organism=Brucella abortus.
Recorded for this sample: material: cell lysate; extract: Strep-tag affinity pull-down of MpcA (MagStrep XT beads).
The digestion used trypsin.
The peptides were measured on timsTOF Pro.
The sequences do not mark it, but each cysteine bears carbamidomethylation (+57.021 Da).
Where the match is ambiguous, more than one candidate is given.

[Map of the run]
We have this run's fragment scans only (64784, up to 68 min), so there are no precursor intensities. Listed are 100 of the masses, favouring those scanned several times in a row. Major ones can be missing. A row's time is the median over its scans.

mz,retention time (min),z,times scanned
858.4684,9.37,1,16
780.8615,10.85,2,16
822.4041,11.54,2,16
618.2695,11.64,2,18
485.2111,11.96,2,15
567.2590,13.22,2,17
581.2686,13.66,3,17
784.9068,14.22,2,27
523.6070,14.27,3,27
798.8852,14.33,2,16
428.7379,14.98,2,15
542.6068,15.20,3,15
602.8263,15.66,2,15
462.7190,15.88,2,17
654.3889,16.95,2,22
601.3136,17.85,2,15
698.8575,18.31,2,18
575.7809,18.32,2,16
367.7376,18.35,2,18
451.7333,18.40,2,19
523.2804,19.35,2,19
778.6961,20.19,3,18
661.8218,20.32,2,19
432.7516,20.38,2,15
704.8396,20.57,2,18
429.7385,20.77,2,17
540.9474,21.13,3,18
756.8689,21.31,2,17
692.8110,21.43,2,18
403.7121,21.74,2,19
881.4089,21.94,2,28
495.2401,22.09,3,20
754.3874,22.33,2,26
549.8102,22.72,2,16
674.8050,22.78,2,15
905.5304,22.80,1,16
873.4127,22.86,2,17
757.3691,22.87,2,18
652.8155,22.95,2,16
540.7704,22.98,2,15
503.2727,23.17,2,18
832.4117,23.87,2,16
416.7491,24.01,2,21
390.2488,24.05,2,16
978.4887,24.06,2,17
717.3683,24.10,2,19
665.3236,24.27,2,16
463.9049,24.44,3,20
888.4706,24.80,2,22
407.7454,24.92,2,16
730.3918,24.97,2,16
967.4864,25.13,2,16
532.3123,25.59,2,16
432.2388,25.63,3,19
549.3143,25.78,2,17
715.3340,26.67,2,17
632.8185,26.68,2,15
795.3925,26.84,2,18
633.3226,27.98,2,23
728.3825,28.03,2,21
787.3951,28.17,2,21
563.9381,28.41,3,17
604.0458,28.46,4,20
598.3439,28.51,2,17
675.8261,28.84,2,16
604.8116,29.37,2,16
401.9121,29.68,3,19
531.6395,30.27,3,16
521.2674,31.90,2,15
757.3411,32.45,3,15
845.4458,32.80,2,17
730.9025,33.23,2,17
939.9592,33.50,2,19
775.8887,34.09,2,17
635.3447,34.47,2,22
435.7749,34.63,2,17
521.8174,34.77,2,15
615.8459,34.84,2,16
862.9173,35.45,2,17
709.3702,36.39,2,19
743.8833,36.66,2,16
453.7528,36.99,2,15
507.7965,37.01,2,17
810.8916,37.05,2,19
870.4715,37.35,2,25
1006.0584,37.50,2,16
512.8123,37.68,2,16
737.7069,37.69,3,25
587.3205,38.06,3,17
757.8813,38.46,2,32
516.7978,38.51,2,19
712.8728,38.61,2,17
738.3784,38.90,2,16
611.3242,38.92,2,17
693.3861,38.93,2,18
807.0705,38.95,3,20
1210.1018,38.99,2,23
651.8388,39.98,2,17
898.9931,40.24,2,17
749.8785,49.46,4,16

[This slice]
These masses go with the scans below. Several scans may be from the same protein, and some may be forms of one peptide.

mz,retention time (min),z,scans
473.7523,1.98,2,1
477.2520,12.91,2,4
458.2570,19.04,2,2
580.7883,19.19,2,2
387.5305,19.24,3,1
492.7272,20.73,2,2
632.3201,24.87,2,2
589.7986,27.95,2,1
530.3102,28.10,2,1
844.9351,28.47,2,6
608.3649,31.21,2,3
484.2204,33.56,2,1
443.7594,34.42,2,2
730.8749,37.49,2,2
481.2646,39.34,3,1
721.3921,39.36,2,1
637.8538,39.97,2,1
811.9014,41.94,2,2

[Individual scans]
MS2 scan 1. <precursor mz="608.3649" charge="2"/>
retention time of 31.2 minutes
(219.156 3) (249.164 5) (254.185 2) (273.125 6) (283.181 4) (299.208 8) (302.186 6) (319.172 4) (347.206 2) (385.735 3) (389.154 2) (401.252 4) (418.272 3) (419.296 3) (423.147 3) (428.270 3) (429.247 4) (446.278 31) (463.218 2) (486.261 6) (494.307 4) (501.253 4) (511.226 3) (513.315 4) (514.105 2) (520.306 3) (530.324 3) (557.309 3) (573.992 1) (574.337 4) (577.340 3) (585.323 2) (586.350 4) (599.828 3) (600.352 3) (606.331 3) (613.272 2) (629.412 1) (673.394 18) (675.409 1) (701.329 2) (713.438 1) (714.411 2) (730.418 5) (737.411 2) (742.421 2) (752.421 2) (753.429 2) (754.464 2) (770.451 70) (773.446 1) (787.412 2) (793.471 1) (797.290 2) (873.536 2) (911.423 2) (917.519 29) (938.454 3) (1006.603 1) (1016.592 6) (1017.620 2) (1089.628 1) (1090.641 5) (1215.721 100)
Candidate sequences:
1. KAVFPVAGLGTR 0.99
Peak identities: 299.21 is b(3) | 385.74 is b(8)(2+) | 428.27 is b(4)-H2O | 429.25 is b(4)-NH3 | 446.28 is b(4) | 486.26 is y(5)-NH3 | 557.31 is y(6)-NH3 | 574.34 is y(6) | 673.39 is y(7) | 713.44 is b(7) | 753.43 is b(8)-NH3 | 770.45 is b(8) | 917.52 is y(9) | 1016.59 is y(10) | 1215.72 is precursor

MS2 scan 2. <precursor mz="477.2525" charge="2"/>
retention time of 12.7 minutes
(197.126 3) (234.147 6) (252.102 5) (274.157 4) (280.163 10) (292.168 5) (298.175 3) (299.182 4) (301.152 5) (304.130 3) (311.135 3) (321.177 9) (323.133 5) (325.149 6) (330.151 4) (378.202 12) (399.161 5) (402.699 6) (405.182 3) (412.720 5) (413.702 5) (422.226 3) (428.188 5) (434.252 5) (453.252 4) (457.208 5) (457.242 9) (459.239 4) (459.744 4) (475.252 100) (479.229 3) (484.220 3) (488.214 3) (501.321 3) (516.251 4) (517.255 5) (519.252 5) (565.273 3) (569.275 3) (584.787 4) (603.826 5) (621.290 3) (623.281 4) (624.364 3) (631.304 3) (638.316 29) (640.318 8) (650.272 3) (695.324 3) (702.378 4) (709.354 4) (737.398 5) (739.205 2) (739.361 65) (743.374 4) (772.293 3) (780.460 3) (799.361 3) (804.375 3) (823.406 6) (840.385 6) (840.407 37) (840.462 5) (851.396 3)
Candidate sequences:
1. LTTYPGSSK 0.99
Peak identities: 197.13 is b(2)-H2O | 234.15 is y(2) | 298.18 is b(3)-H2O | 321.18 is y(3) | 378.20 is y(4) | 457.24 is y(5)-H2O | 475.25 is y(5) | 621.29 is y(6)-NH3 | 638.32 is y(6) | 739.36 is y(7) | 840.41 is y(8)

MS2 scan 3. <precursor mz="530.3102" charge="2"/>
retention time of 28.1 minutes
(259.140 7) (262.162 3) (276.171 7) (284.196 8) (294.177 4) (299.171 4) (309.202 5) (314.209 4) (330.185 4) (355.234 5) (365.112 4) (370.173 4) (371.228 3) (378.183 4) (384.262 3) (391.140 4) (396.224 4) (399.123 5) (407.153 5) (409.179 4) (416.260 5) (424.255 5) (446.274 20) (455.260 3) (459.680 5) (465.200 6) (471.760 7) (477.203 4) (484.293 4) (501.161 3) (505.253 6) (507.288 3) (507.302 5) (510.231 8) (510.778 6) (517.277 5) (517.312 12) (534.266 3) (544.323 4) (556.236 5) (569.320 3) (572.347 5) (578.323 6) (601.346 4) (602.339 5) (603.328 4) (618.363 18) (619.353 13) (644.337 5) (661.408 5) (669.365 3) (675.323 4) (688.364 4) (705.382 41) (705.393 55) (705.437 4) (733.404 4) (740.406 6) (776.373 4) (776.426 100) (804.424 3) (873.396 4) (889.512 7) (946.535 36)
Candidate sequences:
1. LGIASTAGLTR 0.99
Peak identities: 259.14 is y(2)-NH3 | 276.17 is y(2) | 284.20 is b(3) | 355.23 is b(4) | 424.26 is b(5)-H2O | 446.27 is y(4) | 517.31 is y(5) | 618.36 is y(6) | 688.36 is y(7)-NH3 | 705.39 is y(7) | 776.43 is y(8) | 889.51 is y(9) | 946.54 is y(10)

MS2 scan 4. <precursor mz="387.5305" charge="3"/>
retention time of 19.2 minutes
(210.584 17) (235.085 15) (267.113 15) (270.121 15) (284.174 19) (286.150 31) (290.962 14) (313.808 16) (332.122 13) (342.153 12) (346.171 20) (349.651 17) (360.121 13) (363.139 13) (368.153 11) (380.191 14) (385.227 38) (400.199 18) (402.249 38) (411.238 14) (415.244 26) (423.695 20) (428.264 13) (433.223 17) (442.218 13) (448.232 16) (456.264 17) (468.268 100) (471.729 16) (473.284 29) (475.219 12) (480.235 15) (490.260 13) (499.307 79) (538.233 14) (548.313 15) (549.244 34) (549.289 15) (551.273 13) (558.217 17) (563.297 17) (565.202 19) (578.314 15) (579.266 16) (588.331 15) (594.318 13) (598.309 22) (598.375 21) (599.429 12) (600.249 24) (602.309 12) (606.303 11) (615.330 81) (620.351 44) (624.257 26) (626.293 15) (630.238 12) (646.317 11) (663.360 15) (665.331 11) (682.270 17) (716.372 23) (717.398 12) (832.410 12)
Candidate sequences:
1. TVEDTFGHVR 0.90
Peak identities: 411.24 is y(3) | 468.27 is y(4) | 471.73 is y(8)-H2O(2+) | 598.31 is y(5)-NH3 | 615.33 is y(5) | 716.37 is y(6)

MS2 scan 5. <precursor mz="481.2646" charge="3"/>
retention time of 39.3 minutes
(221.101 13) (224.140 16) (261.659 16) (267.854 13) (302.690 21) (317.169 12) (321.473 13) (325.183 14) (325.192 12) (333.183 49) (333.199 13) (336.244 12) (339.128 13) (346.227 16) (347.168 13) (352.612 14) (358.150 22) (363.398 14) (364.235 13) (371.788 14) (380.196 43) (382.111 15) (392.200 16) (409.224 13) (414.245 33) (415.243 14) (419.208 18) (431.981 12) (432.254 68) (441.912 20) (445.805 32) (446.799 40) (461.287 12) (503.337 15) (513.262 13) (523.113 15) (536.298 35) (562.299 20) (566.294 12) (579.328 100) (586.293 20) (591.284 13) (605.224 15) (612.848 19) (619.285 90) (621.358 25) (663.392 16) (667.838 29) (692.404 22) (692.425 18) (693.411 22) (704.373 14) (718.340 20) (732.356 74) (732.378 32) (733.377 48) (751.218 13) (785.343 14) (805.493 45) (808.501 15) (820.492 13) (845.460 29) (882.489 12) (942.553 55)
Candidate sequences:
1. EAGIEHLIFVTGR 0.99
Peak identities: 333.18 is y(3) | 364.24 is int. HLI | 414.25 is y(4)-H2O | 432.25 is y(4) | 536.30 is y(9)(2+) | 562.30 is y(5)-NH3 | 579.33 is y(5) | 612.85 is y(11)-NH3(2+) | 619.29 is b(6)-H2O | 621.36 is y(11)(2+) | 692.40 is y(6) | 732.38 is b(7)-H2O | 805.49 is y(7) | 845.46 is b(8)-H2O | 942.55 is y(8)

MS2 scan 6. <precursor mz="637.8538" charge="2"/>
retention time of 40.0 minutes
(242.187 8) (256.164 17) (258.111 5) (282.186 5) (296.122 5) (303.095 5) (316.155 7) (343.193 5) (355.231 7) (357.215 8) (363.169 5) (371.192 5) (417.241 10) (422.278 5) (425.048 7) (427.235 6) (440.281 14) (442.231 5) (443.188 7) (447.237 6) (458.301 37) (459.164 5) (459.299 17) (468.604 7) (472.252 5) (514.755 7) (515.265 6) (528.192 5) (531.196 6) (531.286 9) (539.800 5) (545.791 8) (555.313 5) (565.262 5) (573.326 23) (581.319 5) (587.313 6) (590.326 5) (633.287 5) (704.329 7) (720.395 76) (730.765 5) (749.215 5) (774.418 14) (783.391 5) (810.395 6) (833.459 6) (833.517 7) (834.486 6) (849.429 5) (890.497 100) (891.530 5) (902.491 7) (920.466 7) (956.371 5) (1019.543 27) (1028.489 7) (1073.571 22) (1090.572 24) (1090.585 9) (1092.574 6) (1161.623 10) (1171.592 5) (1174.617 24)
Candidate sequences:
1. LAAEGLFDPTLK 0.99
Peak identities: 242.19 is y(2)-H2O | 256.16 is b(3) | 258.11 is int. AEG | 371.19 is int. AEGL | 417.24 is y(7)(2+) | 440.28 is y(4)-H2O | 442.23 is b(5) | 458.30 is y(4) | 545.79 is y(10)(2+) | 555.31 is b(6) | 573.33 is y(5) | 581.32 is y(11)(2+) | 720.40 is y(6) | 890.50 is y(8) | 1019.54 is y(9) | 1073.57 is y(10)-NH3 | 1090.57 is y(10) | 1161.62 is y(11)

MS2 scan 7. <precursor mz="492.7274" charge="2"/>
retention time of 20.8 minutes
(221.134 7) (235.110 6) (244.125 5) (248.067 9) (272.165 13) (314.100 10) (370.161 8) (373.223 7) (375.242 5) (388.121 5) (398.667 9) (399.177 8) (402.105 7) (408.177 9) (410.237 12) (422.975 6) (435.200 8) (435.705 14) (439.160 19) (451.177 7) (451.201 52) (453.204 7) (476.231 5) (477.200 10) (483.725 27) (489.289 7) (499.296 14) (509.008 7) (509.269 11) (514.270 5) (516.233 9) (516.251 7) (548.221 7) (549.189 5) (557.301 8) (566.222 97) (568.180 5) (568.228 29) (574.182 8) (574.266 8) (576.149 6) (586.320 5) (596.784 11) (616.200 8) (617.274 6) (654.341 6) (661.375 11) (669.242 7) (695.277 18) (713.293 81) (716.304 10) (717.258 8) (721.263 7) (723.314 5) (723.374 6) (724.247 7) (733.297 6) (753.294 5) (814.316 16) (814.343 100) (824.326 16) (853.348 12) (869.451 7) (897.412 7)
Candidate sequences:
1. GLTFDCGSK 0.99
Peak identities: 272.17 is b(3) | 398.67 is y(7)-H2O(2+) | 451.20 is y(4) | 483.73 is precursor-H2O(2+) | 516.25 is b(5)-H2O | 548.22 is y(5)-H2O | 549.19 is y(5)-NH3 | 566.22 is y(5) | 695.28 is y(6)-H2O | 713.29 is y(6) | 733.30 is b(7)-H2O | 814.34 is y(7)

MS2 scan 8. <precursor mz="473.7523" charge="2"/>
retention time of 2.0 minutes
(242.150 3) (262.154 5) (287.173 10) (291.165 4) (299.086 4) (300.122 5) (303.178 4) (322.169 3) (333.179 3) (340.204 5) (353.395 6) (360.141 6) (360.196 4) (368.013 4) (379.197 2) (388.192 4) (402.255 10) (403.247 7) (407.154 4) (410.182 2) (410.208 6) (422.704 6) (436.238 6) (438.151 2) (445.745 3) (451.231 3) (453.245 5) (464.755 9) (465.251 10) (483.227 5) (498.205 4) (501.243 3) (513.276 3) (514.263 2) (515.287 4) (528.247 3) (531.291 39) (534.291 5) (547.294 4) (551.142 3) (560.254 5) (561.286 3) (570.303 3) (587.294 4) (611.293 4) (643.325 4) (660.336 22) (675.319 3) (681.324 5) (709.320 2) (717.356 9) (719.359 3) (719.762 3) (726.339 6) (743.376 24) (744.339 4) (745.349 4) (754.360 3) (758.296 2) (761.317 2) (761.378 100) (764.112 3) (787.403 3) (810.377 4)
Candidate sequences:
1. GKTEELNR 0.85
2. something unlisted 0.15
Peak identities: 287.17 is b(3) | 360.14 is int. TEE | 436.24 is y(7)-H2O(2+) | 513.28 is y(4)-H2O | 514.26 is y(4)-NH3 | 531.29 is y(4) | 660.34 is y(5) | 743.38 is y(6)-H2O | 744.34 is y(6)-NH3 | 754.36 is b(7)-H2O | 761.38 is y(6)

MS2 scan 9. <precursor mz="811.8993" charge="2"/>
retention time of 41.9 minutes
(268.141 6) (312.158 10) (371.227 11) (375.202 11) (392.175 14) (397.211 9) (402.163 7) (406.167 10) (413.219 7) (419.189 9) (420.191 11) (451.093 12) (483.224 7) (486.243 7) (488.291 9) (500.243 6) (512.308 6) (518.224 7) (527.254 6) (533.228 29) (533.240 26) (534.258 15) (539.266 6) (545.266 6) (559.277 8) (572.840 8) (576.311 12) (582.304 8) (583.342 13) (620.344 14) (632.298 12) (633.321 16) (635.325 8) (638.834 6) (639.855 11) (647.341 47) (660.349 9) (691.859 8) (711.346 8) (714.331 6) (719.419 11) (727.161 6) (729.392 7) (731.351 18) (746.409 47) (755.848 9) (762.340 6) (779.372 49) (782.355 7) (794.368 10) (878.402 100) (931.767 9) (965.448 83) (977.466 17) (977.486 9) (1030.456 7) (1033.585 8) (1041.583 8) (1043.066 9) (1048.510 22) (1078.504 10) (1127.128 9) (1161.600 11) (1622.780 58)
Candidate sequences:
1. ISAGDTLWFVNDER 0.90
Peak identities: 402.16 is y(3)-NH3 | 419.19 is y(3) | 483.22 is y(7)(2+) | 527.25 is b(6)-H2O | 533.23 is y(4) | 545.27 is b(6) | 632.30 is y(5) | 762.34 is y(6)-NH3 | 779.37 is y(6) | 965.45 is y(7) | 1622.78 is precursor

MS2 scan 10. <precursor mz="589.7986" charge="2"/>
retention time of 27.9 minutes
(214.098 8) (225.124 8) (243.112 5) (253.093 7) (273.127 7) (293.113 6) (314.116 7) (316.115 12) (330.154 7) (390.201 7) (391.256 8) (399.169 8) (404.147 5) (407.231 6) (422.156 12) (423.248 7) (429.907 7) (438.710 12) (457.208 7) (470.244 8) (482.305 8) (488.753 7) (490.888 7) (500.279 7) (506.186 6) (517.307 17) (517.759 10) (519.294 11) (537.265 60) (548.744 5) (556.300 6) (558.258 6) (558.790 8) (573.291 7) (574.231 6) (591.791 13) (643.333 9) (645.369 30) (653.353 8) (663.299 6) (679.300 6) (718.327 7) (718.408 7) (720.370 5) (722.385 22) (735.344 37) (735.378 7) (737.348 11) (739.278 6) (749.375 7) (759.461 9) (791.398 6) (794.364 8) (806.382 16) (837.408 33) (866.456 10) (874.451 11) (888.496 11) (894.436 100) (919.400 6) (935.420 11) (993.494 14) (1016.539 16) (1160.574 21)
Candidate sequences:
1. GGAVGN(deam)GFEITR 0.65
2. something unlisted 0.35
Peak identities: 390.20 is int. FEI | 438.71 is y(8)-H2O(2+) | 457.21 is b(6) | 500.28 is y(4)-H2O | 722.39 is y(6) | 837.41 is y(7) | 894.44 is y(8) | 993.49 is y(9)

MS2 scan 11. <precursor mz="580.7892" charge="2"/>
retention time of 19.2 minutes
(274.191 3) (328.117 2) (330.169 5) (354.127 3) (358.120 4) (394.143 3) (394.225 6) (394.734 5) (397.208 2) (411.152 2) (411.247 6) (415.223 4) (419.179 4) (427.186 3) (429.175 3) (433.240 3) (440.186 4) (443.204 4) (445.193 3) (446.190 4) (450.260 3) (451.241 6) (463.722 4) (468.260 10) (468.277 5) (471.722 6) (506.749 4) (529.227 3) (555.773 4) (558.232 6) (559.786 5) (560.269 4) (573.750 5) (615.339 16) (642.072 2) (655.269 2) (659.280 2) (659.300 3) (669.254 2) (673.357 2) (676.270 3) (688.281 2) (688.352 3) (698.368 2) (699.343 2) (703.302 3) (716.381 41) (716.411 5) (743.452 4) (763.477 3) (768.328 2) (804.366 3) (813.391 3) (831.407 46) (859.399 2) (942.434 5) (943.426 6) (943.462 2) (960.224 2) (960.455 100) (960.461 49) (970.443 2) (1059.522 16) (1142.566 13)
Same neutral mass as scan 4, in a different charge state and at about the same time. The peaks in common include that scan's y(3), y(4), y(5) and y(6).
Candidate sequences:
1. TVEDTFGHVR 0.99
Peak identities: 274.19 is y(2) | 330.17 is b(3) | 394.23 is y(3)-NH3 | 411.25 is y(3) | 427.19 is b(4)-H2O | 443.20 is int. TFGH | 445.19 is b(4) | 450.26 is y(4)-H2O | 451.24 is y(4)-NH3 | 468.26 is y(4) | 471.72 is y(8)-H2O(2+) | 615.34 is y(5) | 698.37 is y(6)-H2O | 716.38 is y(6) | 813.39 is y(7)-H2O | 831.41 is y(7) | 942.43 is y(8)-H2O | 943.43 is y(8)-NH3 | 960.46 is y(8) | 1059.52 is y(9)

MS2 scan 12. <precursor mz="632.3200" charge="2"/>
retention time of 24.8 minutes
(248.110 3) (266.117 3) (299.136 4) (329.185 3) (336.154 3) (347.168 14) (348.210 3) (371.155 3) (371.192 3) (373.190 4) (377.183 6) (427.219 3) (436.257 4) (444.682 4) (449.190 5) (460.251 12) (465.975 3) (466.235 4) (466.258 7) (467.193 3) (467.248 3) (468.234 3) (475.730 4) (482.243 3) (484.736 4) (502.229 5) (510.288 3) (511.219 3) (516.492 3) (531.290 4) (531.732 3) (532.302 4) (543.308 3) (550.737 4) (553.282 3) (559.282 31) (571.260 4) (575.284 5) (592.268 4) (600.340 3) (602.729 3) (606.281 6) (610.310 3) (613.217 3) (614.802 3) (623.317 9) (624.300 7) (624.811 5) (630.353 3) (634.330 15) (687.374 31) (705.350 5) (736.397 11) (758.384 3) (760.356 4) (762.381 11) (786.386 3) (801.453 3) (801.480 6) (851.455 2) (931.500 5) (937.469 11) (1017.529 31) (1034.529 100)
Candidate sequences:
1. GTAPSNLYIN(deam)GR 0.95
Peak identities: 299.14 is int. PSN | 347.17 is y(3) | 460.25 is y(4) | 511.22 is b(6)-NH3 | 553.28 is y(10)(2+) | 575.28 is int. PSNLY | 606.28 is y(5)-NH3 | 623.32 is y(5) | 624.30 is b(7)-NH3 | 736.40 is y(6) | 786.39 is b(8)-H2O | 937.47 is y(8) | 1034.53 is y(9)

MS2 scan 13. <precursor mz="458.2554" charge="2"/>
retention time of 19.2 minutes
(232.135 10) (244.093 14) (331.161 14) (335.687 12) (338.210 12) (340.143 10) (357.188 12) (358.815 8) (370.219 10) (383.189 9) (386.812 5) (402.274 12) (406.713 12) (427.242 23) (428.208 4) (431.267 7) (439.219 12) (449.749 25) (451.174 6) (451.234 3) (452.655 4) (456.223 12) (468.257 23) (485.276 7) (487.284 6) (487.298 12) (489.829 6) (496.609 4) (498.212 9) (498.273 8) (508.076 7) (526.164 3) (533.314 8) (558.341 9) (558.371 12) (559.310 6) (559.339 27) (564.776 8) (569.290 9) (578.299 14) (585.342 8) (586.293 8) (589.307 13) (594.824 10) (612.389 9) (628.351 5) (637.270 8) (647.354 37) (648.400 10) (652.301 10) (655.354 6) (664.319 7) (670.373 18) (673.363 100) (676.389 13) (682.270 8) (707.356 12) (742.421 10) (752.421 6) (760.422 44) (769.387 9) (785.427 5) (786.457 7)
Candidate sequences: no peptide assigned

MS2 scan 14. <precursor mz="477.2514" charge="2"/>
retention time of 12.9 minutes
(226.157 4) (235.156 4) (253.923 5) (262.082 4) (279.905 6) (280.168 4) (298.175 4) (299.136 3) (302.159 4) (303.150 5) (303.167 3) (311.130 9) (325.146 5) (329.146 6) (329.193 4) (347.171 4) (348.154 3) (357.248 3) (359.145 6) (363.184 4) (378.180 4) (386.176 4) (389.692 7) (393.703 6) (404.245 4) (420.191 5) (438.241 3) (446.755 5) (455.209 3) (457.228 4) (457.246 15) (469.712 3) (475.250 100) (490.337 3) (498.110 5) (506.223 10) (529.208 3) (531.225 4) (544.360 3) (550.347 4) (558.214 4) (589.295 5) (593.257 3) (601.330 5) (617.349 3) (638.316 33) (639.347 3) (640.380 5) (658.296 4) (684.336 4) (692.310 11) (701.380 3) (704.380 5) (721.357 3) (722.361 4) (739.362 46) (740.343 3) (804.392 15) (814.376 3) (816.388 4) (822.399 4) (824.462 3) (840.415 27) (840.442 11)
Same precursor as scan 2 and at about the same time. The peaks in common include scan 2's y(5), y(6), y(7) and y(8).
Candidate sequences:
1. LTTYPGSSK 0.99
Peak identities: 298.18 is b(3)-H2O | 303.17 is y(3)-H2O | 329.15 is int. PGSS | 457.25 is y(5)-H2O | 475.25 is y(5) | 638.32 is y(6) | 721.36 is y(7)-H2O | 739.36 is y(7) | 822.40 is y(8)-H2O | 840.42 is y(8)

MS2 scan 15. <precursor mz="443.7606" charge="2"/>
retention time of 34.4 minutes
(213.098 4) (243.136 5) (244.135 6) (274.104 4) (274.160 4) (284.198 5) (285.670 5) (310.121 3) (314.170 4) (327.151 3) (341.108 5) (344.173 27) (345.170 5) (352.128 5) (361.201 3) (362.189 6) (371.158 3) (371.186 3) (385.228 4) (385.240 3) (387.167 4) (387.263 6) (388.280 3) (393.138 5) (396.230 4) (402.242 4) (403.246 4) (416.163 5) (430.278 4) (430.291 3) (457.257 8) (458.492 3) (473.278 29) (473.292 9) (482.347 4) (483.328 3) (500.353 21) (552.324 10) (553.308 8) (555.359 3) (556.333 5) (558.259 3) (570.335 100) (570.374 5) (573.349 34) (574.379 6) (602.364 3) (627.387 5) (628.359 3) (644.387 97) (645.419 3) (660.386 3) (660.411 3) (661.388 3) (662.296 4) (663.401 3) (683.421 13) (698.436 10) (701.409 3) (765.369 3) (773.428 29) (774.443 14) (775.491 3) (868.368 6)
Candidate sequences:
1. LEAVIWR 0.90
Peak identities: 243.14 is b(2) | 284.20 is int. AVI | 314.17 is b(3) | 344.17 is y(2)-NH3 | 361.20 is y(2) | 457.26 is y(3)-NH3 | 573.35 is y(4) | 644.39 is y(5) | 773.43 is y(6)
Likely interfering peptide: GFLPAINR (2+, m/z 444.26): 402.24 is y(3) | 473.28 is y(4) | 570.34 is y(5) | 683.42 is y(6)

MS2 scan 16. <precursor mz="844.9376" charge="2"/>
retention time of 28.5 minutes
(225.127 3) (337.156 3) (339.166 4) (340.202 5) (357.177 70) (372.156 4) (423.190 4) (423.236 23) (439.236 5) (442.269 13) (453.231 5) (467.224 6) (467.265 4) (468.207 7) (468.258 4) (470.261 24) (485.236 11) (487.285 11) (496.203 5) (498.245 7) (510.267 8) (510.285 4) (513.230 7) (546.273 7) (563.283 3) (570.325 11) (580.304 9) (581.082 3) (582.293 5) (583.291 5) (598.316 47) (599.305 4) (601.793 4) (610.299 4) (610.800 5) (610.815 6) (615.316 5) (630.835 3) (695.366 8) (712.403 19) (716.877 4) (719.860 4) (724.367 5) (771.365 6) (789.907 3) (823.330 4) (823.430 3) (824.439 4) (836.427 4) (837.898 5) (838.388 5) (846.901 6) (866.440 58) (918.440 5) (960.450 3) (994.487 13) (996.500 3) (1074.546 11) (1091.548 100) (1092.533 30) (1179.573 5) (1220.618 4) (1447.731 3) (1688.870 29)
Candidate sequences:
1. LQDLQPQPGTTSFTR 0.99
Peak identities: 225.13 is b(2)-NH3 | 339.17 is b(3)-H2O | 357.18 is b(3) | 423.24 is y(3) | 442.27 is a(4) | 453.23 is b(4)-NH3 | 470.26 is b(4) | 485.24 is int. QDLQ | 510.27 is y(4) | 546.27 is y(10)(2+) | 570.33 is a(5) | 580.30 is b(5)-H2O | 598.32 is b(5) | 601.79 is y(11)-NH3(2+) | 610.30 is y(11)(2+) | 610.80 is y(11)(2+)+i | 695.37 is b(6) | 724.37 is y(13)(2+) | 823.43 is b(7) | 836.43 is precursor-NH3(2+) | 866.44 is y(8) | 994.49 is y(9) | 1091.55 is y(10) | 1447.73 is y(13) | 1688.87 is precursor

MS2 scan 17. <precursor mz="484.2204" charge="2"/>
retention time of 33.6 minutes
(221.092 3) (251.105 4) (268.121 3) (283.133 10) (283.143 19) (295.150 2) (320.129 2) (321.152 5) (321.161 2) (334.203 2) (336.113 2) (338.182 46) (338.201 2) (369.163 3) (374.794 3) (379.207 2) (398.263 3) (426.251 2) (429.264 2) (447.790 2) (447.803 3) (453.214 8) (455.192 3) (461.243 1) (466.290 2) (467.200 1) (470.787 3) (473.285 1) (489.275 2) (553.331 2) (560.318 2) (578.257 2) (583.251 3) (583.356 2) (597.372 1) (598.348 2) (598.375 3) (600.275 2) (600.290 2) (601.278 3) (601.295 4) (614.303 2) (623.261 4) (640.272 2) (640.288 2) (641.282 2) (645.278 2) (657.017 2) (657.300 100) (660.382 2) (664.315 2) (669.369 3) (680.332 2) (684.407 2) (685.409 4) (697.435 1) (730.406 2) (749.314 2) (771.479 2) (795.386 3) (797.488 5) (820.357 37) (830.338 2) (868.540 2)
Candidate sequences:
1. FYGFDYR 0.99
Peak identities: 221.09 is int. YG | 283.14 is a(2) | 321.15 is y(2)-NH3 | 338.18 is y(2) | 453.21 is y(3) | 583.25 is y(4)-NH3 | 600.28 is y(4) | 640.27 is y(5)-NH3 | 657.30 is y(5) | 820.36 is y(6)

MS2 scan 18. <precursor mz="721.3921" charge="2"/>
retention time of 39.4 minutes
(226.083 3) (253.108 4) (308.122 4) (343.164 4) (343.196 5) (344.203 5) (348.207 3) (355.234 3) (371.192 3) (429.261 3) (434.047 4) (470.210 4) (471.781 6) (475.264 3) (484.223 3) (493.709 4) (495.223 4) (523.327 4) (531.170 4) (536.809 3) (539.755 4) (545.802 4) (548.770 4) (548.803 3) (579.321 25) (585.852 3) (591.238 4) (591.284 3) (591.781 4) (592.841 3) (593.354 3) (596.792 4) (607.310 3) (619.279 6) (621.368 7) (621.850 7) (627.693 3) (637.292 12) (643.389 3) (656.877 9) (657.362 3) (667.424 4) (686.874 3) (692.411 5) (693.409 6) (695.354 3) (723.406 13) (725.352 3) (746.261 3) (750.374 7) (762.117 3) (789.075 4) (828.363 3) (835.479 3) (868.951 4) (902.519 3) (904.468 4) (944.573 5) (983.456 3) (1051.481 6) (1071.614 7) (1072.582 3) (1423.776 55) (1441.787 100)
Candidate sequences:
1. EAGIEHLIFVTGR 0.99
Peak identities: 343.20 is a(4) | 371.19 is b(4) | 471.78 is y(8)(2+) | 579.32 is y(5) | 592.84 is y(10)(2+) | 619.28 is b(6)-H2O | 637.29 is b(6) | 656.88 is y(12)(2+) | 692.41 is y(6) | 750.37 is b(7) | 1071.61 is y(9)

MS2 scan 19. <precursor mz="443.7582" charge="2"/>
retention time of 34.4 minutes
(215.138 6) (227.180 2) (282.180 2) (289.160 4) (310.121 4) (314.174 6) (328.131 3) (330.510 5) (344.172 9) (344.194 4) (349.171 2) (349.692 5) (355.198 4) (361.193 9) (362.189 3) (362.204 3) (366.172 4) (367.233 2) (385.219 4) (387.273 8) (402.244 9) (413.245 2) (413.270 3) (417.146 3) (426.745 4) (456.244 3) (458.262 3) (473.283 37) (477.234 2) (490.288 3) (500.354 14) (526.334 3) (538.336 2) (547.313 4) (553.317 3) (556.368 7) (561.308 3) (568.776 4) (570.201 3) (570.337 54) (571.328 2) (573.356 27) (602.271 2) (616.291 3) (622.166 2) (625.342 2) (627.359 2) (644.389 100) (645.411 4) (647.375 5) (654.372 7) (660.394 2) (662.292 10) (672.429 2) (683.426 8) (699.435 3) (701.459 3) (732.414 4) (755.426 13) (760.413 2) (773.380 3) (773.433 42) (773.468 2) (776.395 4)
The same precursor as scan 15 and at about the same time. The peaks in common include that scan's b(3), y(2), y(4), y(5) and y(6).
Candidate sequences:
1. LEAVIWR 0.90
Peak identities: 215.14 is a(2) | 314.17 is b(3) | 344.17 is y(2)-NH3 | 361.19 is y(2) | 413.25 is b(4) | 526.33 is b(5) | 573.36 is y(4) | 627.36 is y(5)-NH3 | 644.39 is y(5) | 755.43 is y(6)-H2O | 773.43 is y(6)

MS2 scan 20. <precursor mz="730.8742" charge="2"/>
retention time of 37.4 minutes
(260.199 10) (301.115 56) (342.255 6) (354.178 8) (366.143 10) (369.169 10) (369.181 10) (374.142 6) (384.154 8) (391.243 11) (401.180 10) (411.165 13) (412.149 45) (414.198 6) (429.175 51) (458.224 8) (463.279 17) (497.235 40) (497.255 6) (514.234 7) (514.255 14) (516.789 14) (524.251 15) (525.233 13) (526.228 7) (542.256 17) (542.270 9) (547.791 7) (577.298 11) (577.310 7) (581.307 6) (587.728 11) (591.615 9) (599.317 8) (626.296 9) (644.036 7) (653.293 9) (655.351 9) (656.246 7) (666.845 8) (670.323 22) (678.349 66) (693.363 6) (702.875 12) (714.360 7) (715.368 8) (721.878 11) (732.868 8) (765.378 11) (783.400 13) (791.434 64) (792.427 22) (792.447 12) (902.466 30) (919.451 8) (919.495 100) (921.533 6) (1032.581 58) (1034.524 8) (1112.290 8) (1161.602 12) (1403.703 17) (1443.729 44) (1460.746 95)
Candidate sequences:
1. GAGNEIQLTDAMLK 0.99
Peak identities: 260.20 is y(2) | 301.12 is int. GNE | 391.24 is y(3) | 401.18 is a(5) | 411.17 is b(5)-H2O | 412.15 is b(5)-NH3 | 414.20 is int. GNEI | 429.18 is b(5) | 458.22 is int. QLTD | 516.79 is y(9)(2+) | 524.25 is b(6)-H2O | 525.23 is b(6)-NH3 | 542.26 is b(6) | 577.30 is y(5) | 581.31 is y(10)(2+) | 653.29 is b(7)-NH3 | 666.85 is y(12)(2+) | 670.32 is b(7) | 678.35 is y(6) | 693.36 is y(13)-H2O(2+) | 721.88 is precursor-H2O(2+) | 765.38 is b(8)-H2O | 783.40 is b(8) | 791.43 is y(7) | 902.47 is y(8)-NH3 | 919.50 is y(8) | 1032.58 is y(9) | 1161.60 is y(10) | 1403.70 is y(13) | 1460.75 is precursor

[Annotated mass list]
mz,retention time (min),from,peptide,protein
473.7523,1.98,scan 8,GKTEELNR,galU
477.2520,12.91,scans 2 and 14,LTTYPGSSK,xseA
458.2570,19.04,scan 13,unknown,-
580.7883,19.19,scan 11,TVEDTFGHVR,xseA
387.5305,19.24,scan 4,TVEDTFGHVR,xseA
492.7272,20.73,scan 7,GLTFDCGSK,galU
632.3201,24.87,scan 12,GTAPSNLYIN(deam)GR,galU
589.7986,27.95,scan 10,GGAVGN(deam)GFEITR (uncertain),"galU, if the peptide is right"
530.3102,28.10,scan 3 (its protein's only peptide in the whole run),LGIASTAGLTR,Flagellar transcriptional regulator FtcR (Q57F18) (rests on one peptide)
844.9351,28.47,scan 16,LQDLQPQPGTTSFTR,galU
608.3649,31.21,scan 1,KAVFPVAGLGTR,galU
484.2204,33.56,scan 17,FYGFDYR,galU
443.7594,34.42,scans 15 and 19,LEAVIWR,xseA
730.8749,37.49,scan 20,GAGNEIQLTDAMLK,galU
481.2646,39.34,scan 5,EAGIEHLIFVTGR,galU
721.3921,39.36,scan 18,EAGIEHLIFVTGR,galU
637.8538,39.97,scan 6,LAAEGLFDPTLK,xseA
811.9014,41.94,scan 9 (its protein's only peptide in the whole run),ISAGDTLWFVNDER,DUF306 domain-containing protein (Q57E45) (rests on one peptide)

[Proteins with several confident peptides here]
- Scans 1, 5, 7, 8, 12, 16, 17, 18 and 20: 8 peptides of UTP--glucose-1-phosphate uridylyltransferase (galU, Q57A12). These scans cover residues 9-20, 50-62, 85-107, 199-210, 227-240 and 247-262 of its 297 residues. Scan 10 may belong here too.
- Scans 2, 4, 6, 11, 14, 15 and 19: 4 peptides of Exodeoxyribonuclease 7 large subunit (xseA, Q578P4). These scans cover residues 29-38, 66-72, 94-102 and 129-140 of its 511 residues.